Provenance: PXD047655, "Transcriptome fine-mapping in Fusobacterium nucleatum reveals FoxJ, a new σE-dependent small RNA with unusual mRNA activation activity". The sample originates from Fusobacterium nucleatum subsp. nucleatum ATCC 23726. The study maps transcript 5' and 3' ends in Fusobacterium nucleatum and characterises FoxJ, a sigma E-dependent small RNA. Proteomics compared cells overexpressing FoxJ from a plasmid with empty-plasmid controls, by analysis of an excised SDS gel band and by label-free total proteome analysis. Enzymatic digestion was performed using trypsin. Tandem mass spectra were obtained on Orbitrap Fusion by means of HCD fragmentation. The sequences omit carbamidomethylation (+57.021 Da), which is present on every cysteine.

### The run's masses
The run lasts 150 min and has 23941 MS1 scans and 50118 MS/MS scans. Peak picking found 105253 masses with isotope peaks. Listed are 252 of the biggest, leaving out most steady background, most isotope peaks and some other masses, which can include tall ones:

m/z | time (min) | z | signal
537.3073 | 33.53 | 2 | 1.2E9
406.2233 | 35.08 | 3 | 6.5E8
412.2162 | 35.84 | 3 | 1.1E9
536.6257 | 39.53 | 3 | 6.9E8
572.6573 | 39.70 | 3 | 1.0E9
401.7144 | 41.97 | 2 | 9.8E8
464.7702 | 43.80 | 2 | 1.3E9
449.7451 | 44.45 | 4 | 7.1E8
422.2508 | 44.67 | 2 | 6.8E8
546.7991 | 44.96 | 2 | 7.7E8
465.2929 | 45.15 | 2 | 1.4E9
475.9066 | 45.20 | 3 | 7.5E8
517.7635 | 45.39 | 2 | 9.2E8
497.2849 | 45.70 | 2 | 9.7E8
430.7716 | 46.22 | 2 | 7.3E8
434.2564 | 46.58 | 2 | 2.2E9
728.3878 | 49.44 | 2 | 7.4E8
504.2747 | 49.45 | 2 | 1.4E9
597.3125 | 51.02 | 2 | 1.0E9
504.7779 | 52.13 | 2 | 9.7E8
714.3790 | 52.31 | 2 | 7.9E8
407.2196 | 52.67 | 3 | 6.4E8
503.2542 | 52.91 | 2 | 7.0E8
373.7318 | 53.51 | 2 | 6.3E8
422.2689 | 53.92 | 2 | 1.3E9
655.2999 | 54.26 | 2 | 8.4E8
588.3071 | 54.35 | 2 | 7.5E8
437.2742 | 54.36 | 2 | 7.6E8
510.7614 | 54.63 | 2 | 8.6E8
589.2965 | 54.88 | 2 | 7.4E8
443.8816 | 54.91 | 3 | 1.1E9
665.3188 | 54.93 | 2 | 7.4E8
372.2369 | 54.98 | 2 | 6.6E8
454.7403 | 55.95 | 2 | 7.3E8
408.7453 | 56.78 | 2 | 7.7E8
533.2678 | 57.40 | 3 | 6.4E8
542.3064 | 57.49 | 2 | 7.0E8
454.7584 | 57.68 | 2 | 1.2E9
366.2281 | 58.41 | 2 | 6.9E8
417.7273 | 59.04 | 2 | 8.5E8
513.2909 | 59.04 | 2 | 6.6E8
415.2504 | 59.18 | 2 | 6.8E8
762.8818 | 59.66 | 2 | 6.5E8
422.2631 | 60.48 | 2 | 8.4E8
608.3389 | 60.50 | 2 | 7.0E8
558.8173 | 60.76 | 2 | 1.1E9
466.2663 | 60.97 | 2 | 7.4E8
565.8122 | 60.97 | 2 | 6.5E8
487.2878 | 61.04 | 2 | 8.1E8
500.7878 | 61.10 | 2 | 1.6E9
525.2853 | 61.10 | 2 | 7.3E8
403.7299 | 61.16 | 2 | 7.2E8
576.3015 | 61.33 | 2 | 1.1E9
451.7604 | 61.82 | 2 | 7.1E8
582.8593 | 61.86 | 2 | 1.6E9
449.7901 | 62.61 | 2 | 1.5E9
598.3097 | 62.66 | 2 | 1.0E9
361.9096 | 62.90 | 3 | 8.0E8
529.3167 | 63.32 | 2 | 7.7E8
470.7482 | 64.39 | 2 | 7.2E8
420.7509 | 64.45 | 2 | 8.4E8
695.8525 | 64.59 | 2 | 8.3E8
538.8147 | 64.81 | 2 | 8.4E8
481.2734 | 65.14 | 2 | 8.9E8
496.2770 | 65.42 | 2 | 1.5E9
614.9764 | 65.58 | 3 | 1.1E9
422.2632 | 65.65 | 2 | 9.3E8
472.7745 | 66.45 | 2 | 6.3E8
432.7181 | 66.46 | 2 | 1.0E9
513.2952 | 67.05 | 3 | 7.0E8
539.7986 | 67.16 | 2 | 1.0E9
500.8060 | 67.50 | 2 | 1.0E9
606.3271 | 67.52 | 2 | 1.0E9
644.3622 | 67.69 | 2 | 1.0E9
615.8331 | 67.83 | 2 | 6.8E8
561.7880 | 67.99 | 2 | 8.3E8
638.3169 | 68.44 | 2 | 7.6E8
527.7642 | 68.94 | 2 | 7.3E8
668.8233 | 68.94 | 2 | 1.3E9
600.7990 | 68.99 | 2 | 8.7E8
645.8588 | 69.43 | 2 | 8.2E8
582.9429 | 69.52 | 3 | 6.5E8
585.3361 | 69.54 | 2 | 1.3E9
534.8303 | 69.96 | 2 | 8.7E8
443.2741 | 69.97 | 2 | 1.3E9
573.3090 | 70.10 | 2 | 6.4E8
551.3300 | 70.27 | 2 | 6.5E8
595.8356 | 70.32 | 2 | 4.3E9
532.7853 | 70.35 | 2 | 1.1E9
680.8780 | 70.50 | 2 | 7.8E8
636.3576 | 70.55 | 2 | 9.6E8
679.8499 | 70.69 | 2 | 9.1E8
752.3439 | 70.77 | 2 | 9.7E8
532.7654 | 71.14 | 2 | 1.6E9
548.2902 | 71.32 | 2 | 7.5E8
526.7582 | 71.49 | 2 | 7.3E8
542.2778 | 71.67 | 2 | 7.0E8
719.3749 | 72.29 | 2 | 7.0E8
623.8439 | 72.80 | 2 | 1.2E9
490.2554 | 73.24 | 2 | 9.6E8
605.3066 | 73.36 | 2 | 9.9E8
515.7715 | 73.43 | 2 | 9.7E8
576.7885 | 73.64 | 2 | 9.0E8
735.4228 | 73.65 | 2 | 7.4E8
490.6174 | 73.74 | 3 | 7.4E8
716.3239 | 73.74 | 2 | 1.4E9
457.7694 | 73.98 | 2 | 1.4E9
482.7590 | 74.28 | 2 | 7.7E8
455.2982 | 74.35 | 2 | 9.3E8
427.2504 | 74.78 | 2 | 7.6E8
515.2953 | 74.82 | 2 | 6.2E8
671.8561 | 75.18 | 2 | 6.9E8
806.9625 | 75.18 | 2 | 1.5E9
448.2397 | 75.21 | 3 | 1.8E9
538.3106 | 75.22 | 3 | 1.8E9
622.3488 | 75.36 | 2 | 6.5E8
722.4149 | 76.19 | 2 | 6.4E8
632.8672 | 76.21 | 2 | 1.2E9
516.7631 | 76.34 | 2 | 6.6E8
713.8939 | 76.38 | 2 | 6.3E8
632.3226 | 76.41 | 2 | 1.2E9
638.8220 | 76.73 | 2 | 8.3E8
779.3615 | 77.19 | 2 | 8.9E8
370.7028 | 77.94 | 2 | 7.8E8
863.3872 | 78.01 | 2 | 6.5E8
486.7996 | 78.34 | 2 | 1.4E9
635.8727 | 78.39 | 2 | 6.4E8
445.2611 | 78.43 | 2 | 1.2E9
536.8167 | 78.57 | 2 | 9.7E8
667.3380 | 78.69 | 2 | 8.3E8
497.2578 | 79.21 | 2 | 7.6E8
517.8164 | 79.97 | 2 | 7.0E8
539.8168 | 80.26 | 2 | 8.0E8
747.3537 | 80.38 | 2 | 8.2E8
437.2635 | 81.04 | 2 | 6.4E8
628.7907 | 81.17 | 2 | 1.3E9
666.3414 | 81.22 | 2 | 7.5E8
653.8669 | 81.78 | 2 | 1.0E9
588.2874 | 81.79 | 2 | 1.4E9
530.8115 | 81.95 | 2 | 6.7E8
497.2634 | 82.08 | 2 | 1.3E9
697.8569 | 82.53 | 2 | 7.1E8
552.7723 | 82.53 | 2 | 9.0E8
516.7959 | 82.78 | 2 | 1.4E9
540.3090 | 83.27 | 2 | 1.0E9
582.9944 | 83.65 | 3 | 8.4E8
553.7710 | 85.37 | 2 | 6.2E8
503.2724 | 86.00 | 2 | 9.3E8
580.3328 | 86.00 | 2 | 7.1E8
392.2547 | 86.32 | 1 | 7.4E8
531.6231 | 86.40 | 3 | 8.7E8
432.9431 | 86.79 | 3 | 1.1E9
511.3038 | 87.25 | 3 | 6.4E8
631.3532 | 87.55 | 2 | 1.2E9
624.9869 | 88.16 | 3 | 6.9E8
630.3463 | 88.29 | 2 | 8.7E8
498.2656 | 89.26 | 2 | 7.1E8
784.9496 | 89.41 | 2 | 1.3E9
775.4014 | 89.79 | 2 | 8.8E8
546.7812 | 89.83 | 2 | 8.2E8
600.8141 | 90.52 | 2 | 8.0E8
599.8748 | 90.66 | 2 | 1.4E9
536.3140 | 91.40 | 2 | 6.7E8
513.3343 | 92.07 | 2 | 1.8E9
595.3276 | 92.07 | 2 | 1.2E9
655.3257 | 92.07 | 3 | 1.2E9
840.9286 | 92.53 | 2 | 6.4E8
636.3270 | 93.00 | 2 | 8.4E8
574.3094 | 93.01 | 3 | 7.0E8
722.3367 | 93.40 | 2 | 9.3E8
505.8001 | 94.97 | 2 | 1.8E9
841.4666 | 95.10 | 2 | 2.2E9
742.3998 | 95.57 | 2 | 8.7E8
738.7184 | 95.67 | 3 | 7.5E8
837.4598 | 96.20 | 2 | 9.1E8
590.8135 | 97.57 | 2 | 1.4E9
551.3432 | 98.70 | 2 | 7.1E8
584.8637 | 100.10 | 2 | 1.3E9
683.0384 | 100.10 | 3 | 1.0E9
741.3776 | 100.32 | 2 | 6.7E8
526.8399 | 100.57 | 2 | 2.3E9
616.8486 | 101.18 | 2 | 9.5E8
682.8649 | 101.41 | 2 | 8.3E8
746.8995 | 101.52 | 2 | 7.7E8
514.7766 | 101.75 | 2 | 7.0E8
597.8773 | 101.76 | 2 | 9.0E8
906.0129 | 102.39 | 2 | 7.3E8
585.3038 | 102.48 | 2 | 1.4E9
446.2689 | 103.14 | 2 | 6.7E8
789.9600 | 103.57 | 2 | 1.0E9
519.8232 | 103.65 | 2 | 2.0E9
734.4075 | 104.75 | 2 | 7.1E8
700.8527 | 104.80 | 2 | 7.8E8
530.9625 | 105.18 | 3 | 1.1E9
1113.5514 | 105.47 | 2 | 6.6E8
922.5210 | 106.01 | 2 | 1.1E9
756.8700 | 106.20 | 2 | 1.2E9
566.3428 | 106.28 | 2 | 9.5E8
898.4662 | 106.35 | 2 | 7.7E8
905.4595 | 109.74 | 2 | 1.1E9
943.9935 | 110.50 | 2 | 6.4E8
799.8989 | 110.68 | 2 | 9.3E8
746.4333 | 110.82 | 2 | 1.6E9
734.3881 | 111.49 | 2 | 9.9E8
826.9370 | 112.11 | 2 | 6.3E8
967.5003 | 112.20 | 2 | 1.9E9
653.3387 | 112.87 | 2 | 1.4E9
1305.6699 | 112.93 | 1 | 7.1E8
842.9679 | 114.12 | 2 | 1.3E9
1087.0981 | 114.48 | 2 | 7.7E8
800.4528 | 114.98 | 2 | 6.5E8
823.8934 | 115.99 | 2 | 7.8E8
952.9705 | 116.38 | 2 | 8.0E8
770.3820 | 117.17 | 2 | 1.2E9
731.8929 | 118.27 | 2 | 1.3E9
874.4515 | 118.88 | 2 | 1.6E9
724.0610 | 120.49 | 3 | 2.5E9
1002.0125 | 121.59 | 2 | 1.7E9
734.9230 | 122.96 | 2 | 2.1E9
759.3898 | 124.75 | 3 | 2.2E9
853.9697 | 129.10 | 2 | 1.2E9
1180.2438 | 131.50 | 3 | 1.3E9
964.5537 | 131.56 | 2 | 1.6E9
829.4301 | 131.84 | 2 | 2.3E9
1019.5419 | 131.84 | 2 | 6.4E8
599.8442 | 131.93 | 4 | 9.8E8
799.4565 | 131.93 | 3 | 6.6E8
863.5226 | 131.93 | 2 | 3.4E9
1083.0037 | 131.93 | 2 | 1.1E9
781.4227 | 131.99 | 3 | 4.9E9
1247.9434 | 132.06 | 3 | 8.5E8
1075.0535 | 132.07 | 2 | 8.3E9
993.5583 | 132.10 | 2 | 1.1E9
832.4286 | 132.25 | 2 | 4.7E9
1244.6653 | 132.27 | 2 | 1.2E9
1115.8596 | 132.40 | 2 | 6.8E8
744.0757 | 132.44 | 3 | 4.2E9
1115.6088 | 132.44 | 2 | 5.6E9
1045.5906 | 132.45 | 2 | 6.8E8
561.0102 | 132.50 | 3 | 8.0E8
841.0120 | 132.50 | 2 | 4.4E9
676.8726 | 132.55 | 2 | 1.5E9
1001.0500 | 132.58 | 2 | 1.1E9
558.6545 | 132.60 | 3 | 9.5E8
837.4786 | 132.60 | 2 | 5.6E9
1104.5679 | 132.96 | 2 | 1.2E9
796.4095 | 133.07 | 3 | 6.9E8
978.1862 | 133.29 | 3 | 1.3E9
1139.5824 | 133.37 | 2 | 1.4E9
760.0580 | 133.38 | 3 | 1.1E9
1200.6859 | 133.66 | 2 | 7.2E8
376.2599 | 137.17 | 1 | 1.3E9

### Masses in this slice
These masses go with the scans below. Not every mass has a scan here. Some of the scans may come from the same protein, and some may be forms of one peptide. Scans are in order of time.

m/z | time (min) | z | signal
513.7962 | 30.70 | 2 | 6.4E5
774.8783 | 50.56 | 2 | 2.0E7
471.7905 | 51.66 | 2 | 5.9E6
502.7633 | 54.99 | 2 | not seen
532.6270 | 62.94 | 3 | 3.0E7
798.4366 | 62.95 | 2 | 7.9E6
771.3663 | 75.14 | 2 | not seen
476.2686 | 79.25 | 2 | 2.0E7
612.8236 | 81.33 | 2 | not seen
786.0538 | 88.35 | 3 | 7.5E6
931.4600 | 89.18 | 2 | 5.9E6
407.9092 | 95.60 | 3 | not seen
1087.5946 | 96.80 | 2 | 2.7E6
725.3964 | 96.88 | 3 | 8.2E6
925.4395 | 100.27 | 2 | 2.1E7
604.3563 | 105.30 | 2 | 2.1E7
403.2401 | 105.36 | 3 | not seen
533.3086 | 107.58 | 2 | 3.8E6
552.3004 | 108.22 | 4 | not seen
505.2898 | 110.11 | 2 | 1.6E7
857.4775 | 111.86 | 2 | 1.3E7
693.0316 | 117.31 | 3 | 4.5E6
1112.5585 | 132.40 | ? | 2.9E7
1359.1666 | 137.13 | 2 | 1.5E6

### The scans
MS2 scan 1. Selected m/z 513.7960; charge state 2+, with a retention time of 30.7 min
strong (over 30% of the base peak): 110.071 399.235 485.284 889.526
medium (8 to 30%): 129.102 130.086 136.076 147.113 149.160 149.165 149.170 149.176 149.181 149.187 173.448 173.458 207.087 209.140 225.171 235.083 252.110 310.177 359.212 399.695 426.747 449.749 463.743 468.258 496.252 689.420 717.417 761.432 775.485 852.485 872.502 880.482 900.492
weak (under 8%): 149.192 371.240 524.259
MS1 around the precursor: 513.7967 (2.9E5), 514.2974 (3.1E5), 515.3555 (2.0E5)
Matched peaks: 147.113 = y1; 310.177 = y2; 775.485 = y6; 889.526 = y7; 252.110 = b2; 717.417 = b6; 359.212 = b6²⁺; 880.482 = b7; 129.102 = y1-H2O; 130.086 = y1-NH3; 872.502 = y7-NH3; 235.083 = b2-NH3; 689.420 = a6; 852.485 = a7; 110.071 = Imm-H; 136.076 = Imm-Y
Putative peptide: HNIRPVYK (near certain)
Protein: Carbamoyl phosphate synthase large chain (carB, Q8RG86)

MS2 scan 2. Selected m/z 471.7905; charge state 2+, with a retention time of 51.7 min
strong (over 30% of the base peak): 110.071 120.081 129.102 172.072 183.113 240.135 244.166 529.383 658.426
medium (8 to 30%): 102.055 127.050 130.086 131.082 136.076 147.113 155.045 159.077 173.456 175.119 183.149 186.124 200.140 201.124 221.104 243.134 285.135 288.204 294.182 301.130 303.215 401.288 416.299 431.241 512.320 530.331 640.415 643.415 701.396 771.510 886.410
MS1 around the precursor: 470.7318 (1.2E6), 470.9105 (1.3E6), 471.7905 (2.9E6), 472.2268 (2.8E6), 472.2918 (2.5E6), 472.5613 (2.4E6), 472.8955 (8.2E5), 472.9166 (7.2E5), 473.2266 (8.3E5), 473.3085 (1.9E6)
Matched peaks: 147.113 = y1; 303.215 = y2; 416.299 = y3; 529.383 = y4; 658.426 = y5; 771.510 = y6; 172.072 = b2; 129.102 = y1-H2O; 130.086 = y1-NH3; 640.415 = y5-H2O; 155.045 = b2-NH3; 512.320 = internal-ELLR; 102.055 = Imm-E
Putative peptide: GNIELLRK (near certain)
Protein: Carbamoyl phosphate synthase large chain (carB, Q8RG86)

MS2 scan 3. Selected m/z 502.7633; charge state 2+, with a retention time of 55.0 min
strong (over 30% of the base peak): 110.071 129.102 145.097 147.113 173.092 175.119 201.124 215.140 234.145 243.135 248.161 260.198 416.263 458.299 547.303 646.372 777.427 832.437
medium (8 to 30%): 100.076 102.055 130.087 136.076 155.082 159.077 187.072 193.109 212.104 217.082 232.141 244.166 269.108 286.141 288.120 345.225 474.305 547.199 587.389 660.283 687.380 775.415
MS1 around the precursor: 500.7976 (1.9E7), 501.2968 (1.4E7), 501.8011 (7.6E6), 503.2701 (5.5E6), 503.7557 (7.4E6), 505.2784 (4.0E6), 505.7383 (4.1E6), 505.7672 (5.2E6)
Matched peaks: 175.119 = y1; 232.141 = y2; 345.225 = y3; 416.263 = y4; 547.303 = y5; 646.372 = y6; 775.415 = y7; 832.437 = y8; 173.092 = b2; 155.082 = b2-H2O; 212.104 = b3-H2O; 145.097 = a2; 286.141 = internal-GEV; 288.120 = internal-TGE; 102.055 = Imm-E
Putative peptide: ATGEVMAIGR (near certain)
Protein: Carbamoyl phosphate synthase large chain (carB, Q8RG86)

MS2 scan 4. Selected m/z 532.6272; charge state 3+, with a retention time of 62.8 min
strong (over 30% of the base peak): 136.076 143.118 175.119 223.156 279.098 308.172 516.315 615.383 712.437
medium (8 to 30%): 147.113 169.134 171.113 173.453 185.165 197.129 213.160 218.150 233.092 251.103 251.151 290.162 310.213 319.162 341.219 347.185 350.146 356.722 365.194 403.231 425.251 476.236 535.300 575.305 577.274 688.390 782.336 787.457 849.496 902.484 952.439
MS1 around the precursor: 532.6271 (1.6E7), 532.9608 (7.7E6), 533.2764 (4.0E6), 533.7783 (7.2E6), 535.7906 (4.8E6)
Matched peaks: 175.119 = y1; 403.231 = y3; 516.315 = y4; 615.383 = y5; 712.437 = y6; 356.722 = y6²⁺; 849.496 = y7; 425.251 = y7²⁺; 171.113 = b2; 308.172 = b3; 535.300 = b5; 290.162 = b3-H2O; 143.118 = a2; 169.134 = internal-PV-CO; 185.165 = internal-VL-CO; 197.129 = internal-PV; 213.160 = internal-VL; 223.156 = internal-HI-CO; 251.151 = internal-HI; 310.213 = internal-PVL; 350.146 = internal-PDH; 365.194 = internal-HIN
Putative peptide: AVHINPDHPVLIDR (near certain)
Protein: Carbamoyl phosphate synthase large chain (carB, Q8RG86)

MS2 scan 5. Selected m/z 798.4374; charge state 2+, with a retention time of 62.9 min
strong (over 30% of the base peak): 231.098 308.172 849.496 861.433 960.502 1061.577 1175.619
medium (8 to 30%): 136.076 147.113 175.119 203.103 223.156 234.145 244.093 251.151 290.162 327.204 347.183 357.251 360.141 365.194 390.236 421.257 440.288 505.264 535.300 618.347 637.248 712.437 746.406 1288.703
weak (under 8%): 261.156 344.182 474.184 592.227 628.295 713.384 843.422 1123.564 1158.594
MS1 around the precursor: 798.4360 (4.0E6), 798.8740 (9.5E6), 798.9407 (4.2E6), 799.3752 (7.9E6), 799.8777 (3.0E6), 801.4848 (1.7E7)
The same neutral mass as scan 4, in a different charge state and at about the same time. Recurring here: that scan's b3, b5, y1, y6 and y7.
Matched peaks: 175.119 = y1; 712.437 = y6; 849.496 = y7; 1061.577 = y9; 1175.619 = y10; 1288.703 = y11; 713.384 = y12²⁺; 308.172 = b3; 421.257 = b4; 535.300 = b5; 1158.594 = y10-NH3; 290.162 = b3-H2O; 223.156 = internal-HI-CO; 251.151 = internal-HI; 365.194 = internal-HIN
Putative peptide: AVHINPDHPVLIDR (near certain)
Protein: Carbamoyl phosphate synthase large chain (carB, Q8RG86)

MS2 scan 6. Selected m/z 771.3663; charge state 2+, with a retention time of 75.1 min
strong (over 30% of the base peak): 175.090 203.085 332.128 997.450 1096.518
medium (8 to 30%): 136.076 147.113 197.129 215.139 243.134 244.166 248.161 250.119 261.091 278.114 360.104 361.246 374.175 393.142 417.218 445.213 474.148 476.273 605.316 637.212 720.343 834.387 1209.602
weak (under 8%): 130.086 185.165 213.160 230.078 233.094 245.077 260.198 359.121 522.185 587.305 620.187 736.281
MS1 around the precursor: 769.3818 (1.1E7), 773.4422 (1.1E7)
Matched peaks: 147.113 = y1; 248.161 = y2; 361.246 = y3; 476.273 = y4; 605.316 = y5; 720.343 = y6; 834.387 = y7; 997.450 = y8; 1096.518 = y9; 1209.602 = y10; 203.085 = b2; 332.128 = b3; 445.213 = b4; 130.086 = y1-NH3; 587.305 = y5-H2O; 175.090 = a2; 417.218 = a4; 185.165 = internal-IV-CO; 197.129 = internal-LT-H2O; 213.160 = internal-IV; 215.139 = internal-LT; 230.078 = internal-ND; 233.094 = internal-ME-CO; 243.134 = internal-EI; 245.077 = internal-DE; 250.119 = internal-YN-CO; 261.091 = internal-ME; 278.114 = internal-YN; 359.121 = internal-NDE; 360.104 = internal-DED; 374.175 = internal-MEI; 393.142 = internal-YND; 474.148 = internal-NDED; 522.185 = internal-YNDE; 136.076 = Imm-Y
Putative peptide: AMEIVYNDEDLTK picked at isotope +1 (near certain)
Protein: Carbamoyl phosphate synthase large chain (carB, Q8RG86)

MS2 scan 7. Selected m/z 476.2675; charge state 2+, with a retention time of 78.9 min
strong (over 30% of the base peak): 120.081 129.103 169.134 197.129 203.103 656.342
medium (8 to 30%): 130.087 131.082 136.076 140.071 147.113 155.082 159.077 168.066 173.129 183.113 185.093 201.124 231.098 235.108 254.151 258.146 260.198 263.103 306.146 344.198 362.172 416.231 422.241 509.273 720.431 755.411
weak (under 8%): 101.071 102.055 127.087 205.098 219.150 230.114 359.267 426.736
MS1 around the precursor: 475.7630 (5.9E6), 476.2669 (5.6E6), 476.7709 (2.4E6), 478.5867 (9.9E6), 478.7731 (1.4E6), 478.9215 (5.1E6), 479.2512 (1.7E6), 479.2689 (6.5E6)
Matched peaks: 147.113 = y1; 422.241 = y3; 509.273 = y4; 656.342 = y5; 755.411 = y6; 426.736 = y7²⁺; 197.129 = b2; 129.103 = y1-H2O; 130.087 = y1-NH3; 258.146 = y2-NH3; 169.134 = a2; 344.198 = internal-PVF; 101.071 = Imm-Q; 120.081 = Imm-F
Putative peptide: VPVFSFQK (near certain)
Protein: Carbamoyl phosphate synthase large chain (carB, Q8RG86)

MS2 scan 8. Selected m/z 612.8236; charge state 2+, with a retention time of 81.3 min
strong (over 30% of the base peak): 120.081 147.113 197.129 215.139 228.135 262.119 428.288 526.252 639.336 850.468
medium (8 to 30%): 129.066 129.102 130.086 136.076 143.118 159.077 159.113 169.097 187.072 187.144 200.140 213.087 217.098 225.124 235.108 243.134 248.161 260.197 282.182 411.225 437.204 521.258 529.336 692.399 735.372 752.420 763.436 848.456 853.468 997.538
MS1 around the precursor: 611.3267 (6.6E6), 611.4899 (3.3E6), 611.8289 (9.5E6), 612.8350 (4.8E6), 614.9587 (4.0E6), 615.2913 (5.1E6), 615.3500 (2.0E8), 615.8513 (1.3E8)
Matched peaks: 147.113 = y1; 248.161 = y2; 411.225 = y3; 526.252 = y4; 639.336 = y5; 752.420 = y6; 853.468 = y7; 243.134 = b2; 129.102 = y1-H2O; 130.086 = y1-NH3; 225.124 = b2-H2O; 215.139 = a2; 136.076 = Imm-Y
Putative peptide: EIETLIDYTK (near certain)
Protein: Carbamoyl phosphate synthase large chain (carB, Q8RG86)

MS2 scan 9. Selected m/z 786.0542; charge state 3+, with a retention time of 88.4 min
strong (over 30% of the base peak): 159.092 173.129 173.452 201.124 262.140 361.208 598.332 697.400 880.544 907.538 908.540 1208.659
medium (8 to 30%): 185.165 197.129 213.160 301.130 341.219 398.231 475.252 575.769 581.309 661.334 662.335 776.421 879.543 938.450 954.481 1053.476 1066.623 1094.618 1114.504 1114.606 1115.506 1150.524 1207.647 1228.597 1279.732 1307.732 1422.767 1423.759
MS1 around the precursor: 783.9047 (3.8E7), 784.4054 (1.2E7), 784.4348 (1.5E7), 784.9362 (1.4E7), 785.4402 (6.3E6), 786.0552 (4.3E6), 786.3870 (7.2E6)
Matched peaks: 938.450 = y8; 1053.476 = y9; 1150.524 = y10; 575.769 = y10²⁺; 201.124 = b2; 173.129 = a2
Putative peptide: SLEYGVHHLGLPN[+0.9840]GEEFSLEK (toss-up)
Protein: Carbamoyl phosphate synthase large chain (carB, Q8RG86), if the peptide is right

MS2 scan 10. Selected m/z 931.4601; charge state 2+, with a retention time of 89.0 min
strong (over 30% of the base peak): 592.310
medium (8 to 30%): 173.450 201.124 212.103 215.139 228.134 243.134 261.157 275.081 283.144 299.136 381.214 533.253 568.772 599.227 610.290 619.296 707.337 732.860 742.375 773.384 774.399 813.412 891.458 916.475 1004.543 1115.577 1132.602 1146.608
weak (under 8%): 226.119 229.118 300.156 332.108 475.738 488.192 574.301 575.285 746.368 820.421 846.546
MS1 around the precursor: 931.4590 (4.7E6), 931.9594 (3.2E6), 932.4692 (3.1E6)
Matched peaks: 381.214 = y3; 592.310 = y5; 707.337 = y6; 820.421 = y7; 891.458 = y8; 1004.543 = y9; 1132.602 = y10; 243.134 = b2; 300.156 = b3; 574.301 = y5-H2O; 575.285 = y5-NH3; 1115.577 = y10-NH3; 215.139 = a2; 201.124 = internal-LD-CO; 212.103 = internal-PN; 228.134 = internal-VQ; 229.118 = internal-LD; 275.081 = internal-CN; 299.136 = internal-PNS
Putative peptide: IEGGCNVQIALDPNSFK (near certain)
Protein: Carbamoyl phosphate synthase large chain (carB, Q8RG86)

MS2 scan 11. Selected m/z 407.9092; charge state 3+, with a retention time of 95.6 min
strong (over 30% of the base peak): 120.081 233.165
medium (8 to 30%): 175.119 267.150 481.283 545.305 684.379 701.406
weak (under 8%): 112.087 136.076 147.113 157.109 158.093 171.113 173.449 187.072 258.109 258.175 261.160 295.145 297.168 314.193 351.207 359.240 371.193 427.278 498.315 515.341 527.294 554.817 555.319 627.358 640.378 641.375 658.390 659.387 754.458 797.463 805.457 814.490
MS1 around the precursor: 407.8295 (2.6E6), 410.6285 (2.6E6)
Matched peaks: 175.119 = y1; 515.341 = y4; 258.175 = y4²⁺; 701.406 = y6; 351.207 = y6²⁺; 814.490 = y7; 481.283 = y8²⁺; 554.817 = y9²⁺; 261.160 = b2; 157.109 = y1-H2O; 158.093 = y1-NH3; 314.193 = y2-NH3; 427.278 = y3-NH3; 498.315 = y4-NH3; 627.358 = y5-NH3; 684.379 = y6-NH3; 797.463 = y7-NH3; 233.165 = a2; 171.113 = internal-IG; 187.072 = internal-GE; 258.109 = internal-GEA; 267.150 = internal-FF-CO; 295.145 = internal-FF; 371.193 = internal-IGEA; 112.087 = Imm-R-NH3; 120.081 = Imm-F
Putative peptide: LFFIGEALRR (near certain)
Protein: Carbamoyl phosphate synthase large chain (carB, Q8RG86)

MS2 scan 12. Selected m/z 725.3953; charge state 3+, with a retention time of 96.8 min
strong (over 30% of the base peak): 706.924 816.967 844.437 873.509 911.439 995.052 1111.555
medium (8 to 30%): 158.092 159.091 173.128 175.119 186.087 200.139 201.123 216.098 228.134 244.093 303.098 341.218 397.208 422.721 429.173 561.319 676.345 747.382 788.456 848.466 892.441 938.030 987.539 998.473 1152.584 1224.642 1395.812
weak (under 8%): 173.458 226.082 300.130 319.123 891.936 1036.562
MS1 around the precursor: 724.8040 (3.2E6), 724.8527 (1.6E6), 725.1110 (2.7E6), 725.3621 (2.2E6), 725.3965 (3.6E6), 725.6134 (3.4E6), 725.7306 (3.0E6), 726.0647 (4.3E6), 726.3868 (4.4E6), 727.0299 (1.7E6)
Matched peaks: 175.119 = y1; 848.466 = y8; 706.924 = y13²⁺; 788.456 = y14²⁺; 816.967 = y15²⁺; 873.509 = y16²⁺; 938.030 = y17²⁺; 995.052 = y18²⁺; 186.087 = b2; 300.130 = b3; 429.173 = b4; 987.539 = y9-NH3; 1395.812 = y13-NH3; 158.092 = a2; 216.098 = internal-NE-CO; 226.082 = internal-NE-H2O; 244.093 = internal-NE
Putative peptide: NANEIGYPVLVRPSYVLGGR (very likely)
Protein: Carbamoyl phosphate synthase large chain (carB, Q8RG86)
Probably mixed in: NLILSPYFSAGNR (2+), giving 228.134 = b2; 341.218 = b3; 911.439 = y8; 998.473 = y9; 1111.555 = y10; 1224.642 = y11

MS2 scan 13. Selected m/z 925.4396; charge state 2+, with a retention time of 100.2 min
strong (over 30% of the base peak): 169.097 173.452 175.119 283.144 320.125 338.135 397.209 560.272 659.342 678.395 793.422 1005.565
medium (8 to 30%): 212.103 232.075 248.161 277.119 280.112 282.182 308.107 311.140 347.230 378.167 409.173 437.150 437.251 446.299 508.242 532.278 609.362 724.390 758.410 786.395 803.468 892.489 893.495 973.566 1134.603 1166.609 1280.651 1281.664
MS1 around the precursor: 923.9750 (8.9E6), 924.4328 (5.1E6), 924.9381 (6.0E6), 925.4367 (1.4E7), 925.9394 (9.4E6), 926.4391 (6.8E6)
Matched peaks: 248.161 = y2; 347.230 = y3; 446.299 = y4; 609.362 = y5; 724.390 = y6; 1005.565 = y9; 1134.603 = y10; 1281.664 = y11; 338.135 = b3; 409.173 = b4; 320.125 = b3-H2O; 282.182 = internal-PAI; 378.167 = internal-DYV; 397.209 = internal-PAID; 437.150 = internal-CFE; 560.272 = internal-PAIDY; 659.342 = internal-PAIDYV
Putative peptide: SSYACFEPAIDYVVTK (near certain)
Protein: Carbamoyl phosphate synthase large chain (carB, Q8RG86)
Probably mixed in: FYEENCLVDQIYVR (2+), giving 175.119 = y1; 311.140 = b2; 437.251 = y3; 678.395 = y5; 793.422 = y6; 892.489 = y7

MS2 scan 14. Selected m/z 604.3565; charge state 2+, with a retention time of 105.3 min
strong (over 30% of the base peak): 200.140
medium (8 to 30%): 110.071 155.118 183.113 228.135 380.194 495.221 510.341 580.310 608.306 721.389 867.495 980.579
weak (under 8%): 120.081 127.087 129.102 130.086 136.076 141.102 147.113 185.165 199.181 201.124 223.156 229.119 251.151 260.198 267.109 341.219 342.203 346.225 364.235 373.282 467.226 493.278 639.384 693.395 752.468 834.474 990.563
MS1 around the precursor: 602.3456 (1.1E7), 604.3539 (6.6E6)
Matched peaks: 147.113 = y1; 260.198 = y2; 373.282 = y3; 510.341 = y4; 639.384 = y5; 752.468 = y6; 867.495 = y7; 980.579 = y8; 228.135 = b2; 341.219 = b3; 129.102 = y1-H2O; 130.086 = y1-NH3; 200.140 = a2; 201.124 = internal-ID-CO; 223.156 = internal-HL-CO; 229.119 = internal-ID; 251.151 = internal-HL; 267.109 = internal-EH; 342.203 = internal-IID; 364.235 = internal-HLL; 380.194 = internal-LEH; 493.278 = internal-LEHL; 495.221 = internal-DLEH; 110.071 = Imm-H
Putative peptide: NIIDLEHLLK (near certain)
Protein: Carbamoyl phosphate synthase large chain (carB, Q8RG86)

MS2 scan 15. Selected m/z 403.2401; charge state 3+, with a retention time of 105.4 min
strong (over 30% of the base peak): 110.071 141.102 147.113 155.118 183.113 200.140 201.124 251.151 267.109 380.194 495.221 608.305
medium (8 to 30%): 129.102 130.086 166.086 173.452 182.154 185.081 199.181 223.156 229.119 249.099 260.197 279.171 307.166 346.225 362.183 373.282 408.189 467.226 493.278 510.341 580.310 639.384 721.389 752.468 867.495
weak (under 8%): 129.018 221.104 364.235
The same neutral mass as scan 14, at another charge and at about the same time. Recurring here: that scan's y1, y2, y3, y4, y5, y6 and y7.
Matched peaks: 147.113 = y1; 260.197 = y2; 373.282 = y3; 510.341 = y4; 639.384 = y5; 752.468 = y6; 867.495 = y7; 129.102 = y1-H2O; 130.086 = y1-NH3; 200.140 = a2; 362.183 = internal-LEH-H2O; 364.235 = internal-HLL; 380.194 = internal-LEH; 493.278 = internal-LEHL; 495.221 = internal-DLEH; 110.071 = Imm-H
Putative peptide: NIIDLEHLLK (near certain)
Protein: Carbamoyl phosphate synthase large chain (carB, Q8RG86)

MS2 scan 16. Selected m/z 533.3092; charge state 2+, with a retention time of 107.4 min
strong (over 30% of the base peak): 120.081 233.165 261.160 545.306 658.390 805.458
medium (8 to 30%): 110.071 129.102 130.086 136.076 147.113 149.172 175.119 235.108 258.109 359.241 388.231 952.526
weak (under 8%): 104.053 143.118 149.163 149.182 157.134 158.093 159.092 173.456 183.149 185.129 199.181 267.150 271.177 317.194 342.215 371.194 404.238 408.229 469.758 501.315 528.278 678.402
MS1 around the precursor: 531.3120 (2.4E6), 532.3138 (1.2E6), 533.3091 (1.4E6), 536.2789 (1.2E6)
Against scan 11, this peptide measures about 156.10 Da lighter. Recurring here: scan 11's b2 and y1. Shifted by that mass: scan 11's y4 to 359.241 (y3 here), y6 to 545.306 (y5 here), y7 to 658.390 (y6 here).
Matched peaks: 175.119 = y1; 359.241 = y3; 545.306 = y5; 658.390 = y6; 805.458 = y7; 952.526 = y8; 261.160 = b2; 408.229 = b3; 158.093 = y1-NH3; 271.177 = y2-NH3; 342.215 = y3-NH3; 528.278 = y5-NH3; 233.165 = a2; 157.134 = internal-AL-CO; 185.129 = internal-AL; 258.109 = internal-GEA; 371.194 = internal-IGEA; 120.081 = Imm-F
Putative peptide: LFFIGEALR (near certain)
Protein: Carbamoyl phosphate synthase large chain (carB, Q8RG86)

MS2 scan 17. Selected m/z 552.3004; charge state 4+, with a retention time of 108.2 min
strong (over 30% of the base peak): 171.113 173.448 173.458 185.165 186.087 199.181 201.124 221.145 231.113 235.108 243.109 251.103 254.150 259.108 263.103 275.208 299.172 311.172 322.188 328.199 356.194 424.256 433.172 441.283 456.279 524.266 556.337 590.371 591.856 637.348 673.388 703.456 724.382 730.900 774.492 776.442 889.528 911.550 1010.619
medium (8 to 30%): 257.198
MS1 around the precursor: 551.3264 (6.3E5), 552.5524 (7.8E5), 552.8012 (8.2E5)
Matched peaks: 275.208 = y2; 590.371 = y5; 703.456 = y6; 774.492 = y7; 911.550 = y8; 456.279 = y8²⁺; 1010.619 = y9; 556.337 = y10²⁺; 591.856 = y11²⁺; 673.388 = y12²⁺; 730.900 = y13²⁺; 171.113 = b2; 299.172 = b3; 356.194 = b4; 257.198 = y2-H2O; 328.199 = a4; 186.087 = internal-GQ; 201.124 = internal-TV; 235.108 = internal-YA; 243.109 = internal-GQG; 263.103 = internal-FD; 322.188 = internal-HAI
Putative peptide: IGQGIEFDYATVHAIMAIKK picked at isotope +1 (near certain)
Protein: Carbamoyl phosphate synthase large chain (carB, Q8RG86)

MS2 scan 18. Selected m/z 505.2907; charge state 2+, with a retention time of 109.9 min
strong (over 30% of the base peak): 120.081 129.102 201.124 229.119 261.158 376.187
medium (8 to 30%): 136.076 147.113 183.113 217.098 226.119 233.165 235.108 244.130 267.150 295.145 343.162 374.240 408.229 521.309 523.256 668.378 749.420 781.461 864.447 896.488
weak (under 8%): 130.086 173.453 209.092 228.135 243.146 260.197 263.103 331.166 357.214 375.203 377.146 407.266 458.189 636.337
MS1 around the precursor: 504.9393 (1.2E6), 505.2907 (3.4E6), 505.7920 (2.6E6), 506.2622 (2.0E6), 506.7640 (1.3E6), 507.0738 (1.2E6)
Matched peaks: 147.113 = y1; 261.158 = y2; 374.240 = y3; 521.309 = y4; 668.378 = y5; 781.461 = y6; 896.488 = y7; 229.119 = b2; 636.337 = b5; 749.420 = b6; 129.102 = y1-H2O; 130.086 = y1-NH3; 243.146 = y2-H2O; 244.130 = y2-NH3; 357.214 = y3-NH3; 201.124 = a2; 228.135 = internal-LN; 267.150 = internal-FF-CO; 295.145 = internal-FF; 375.203 = internal-FLN; 376.187 = internal-DLF; 408.229 = internal-LFF; 523.256 = internal-DLFF; 120.081 = Imm-F
Putative peptide: IDLFFLNK (near certain)
Protein: Carbamoyl phosphate synthase large chain (carB, Q8RG86)

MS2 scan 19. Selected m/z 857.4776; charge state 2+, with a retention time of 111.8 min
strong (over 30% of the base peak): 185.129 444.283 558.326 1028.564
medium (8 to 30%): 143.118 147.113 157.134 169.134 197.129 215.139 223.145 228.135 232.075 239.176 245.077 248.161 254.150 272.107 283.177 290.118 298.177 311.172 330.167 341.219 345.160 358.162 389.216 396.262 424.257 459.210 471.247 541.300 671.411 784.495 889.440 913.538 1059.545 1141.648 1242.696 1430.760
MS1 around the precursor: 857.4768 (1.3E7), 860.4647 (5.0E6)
Matched peaks: 147.113 = y1; 248.161 = y2; 444.283 = y4; 558.326 = y5; 671.411 = y6; 784.495 = y7; 913.538 = y8; 1028.564 = y9; 1141.648 = y10; 1242.696 = y11; 1430.760 = y13; 185.129 = b2; 341.219 = b4; 541.300 = y5-NH3; 157.134 = a2; 169.134 = internal-PV-CO; 197.129 = internal-PV; 215.139 = internal-TL; 228.135 = internal-IN; 245.077 = internal-DE; 272.107 = internal-GMT-H2O; 290.118 = internal-GMT; 298.177 = internal-PVT; 311.172 = internal-NPV; 330.167 = internal-TLD; 358.162 = internal-LDE; 424.257 = internal-INPV; 459.210 = internal-TLDE; 471.247 = internal-LDEI
Putative peptide: IAVGMTLDEIINPVTK (near certain)
Protein: Carbamoyl phosphate synthase large chain (carB, Q8RG86)

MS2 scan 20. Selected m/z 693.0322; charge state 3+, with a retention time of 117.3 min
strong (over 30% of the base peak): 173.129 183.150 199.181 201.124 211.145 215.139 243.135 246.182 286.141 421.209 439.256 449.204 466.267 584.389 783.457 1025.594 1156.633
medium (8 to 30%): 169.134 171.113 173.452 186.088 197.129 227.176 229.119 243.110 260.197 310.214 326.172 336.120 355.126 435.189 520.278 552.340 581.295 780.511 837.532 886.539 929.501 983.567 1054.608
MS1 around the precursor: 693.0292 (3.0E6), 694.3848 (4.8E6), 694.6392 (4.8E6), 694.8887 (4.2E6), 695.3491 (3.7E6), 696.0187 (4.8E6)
Matched peaks: 260.197 = y2; 783.457 = y7; 983.567 = y9; 1054.608 = y10; 171.113 = b2; 581.295 = b6-NH3
Putative peptide: IGQGIEFDYATVHAIMAIK (very likely)
Protein: Carbamoyl phosphate synthase large chain (carB, Q8RG86)

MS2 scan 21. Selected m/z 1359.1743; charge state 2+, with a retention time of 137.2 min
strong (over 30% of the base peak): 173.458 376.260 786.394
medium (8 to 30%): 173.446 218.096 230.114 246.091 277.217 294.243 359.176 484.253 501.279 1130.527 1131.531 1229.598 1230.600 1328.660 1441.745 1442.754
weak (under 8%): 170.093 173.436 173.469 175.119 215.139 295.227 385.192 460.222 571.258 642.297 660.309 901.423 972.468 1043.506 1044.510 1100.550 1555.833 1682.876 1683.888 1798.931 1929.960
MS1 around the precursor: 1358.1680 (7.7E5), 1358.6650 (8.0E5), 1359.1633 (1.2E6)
Matched peaks: none made
Putative peptide: no confident match

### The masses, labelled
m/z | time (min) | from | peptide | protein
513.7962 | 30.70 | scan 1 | HNIRPVYK | carB
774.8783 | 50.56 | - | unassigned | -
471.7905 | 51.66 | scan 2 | GNIELLRK | carB
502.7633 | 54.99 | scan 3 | ATGEVMAIGR | carB
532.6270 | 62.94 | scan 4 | AVHINPDHPVLIDR | carB
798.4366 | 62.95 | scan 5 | AVHINPDHPVLIDR | carB
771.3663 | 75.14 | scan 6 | AMEIVYNDEDLTK picked at isotope +1 | carB
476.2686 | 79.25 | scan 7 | VPVFSFQK | carB
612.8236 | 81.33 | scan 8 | EIETLIDYTK | carB
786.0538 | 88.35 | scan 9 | SLEYGVHHLGLPN[+0.9840]GEEFSLEK (uncertain) | carB, if the peptide is right
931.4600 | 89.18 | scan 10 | IEGGCNVQIALDPNSFK | carB
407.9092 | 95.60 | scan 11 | LFFIGEALRR | carB
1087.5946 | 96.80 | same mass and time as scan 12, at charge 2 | NANEIGYPVLVRPSYVLGGR | carB
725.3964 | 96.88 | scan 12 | NANEIGYPVLVRPSYVLGGR | carB
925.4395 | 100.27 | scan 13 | SSYACFEPAIDYVVTK | carB
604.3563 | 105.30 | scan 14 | NIIDLEHLLK | carB
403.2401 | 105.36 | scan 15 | NIIDLEHLLK | carB
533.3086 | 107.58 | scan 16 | LFFIGEALR | carB
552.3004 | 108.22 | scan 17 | IGQGIEFDYATVHAIMAIKK picked at isotope +1 | carB
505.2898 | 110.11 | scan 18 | IDLFFLNK | carB
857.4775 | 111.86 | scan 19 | IAVGMTLDEIINPVTK | carB
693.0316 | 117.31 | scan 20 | IGQGIEFDYATVHAIMAIK | carB
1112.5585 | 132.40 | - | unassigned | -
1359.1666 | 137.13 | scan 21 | unassigned | -

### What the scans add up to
- Scans 1, 2, 3, 4, 5, 6, 7, 8, 10, 11, 12, 13, 14, 15, 16, 17, 18, 19 and 20: 17 peptides of Carbamoyl phosphate synthase large chain (carB, Q8RG86). These scans cover residues 277-293, 325-356, 378-387, 432-441, 454-461, 464-473, 477-484, 513-520, 564-583, 696-728, 733-746, 796-805 and 885-892 of its 1058 residues. Scan 9 may belong here too.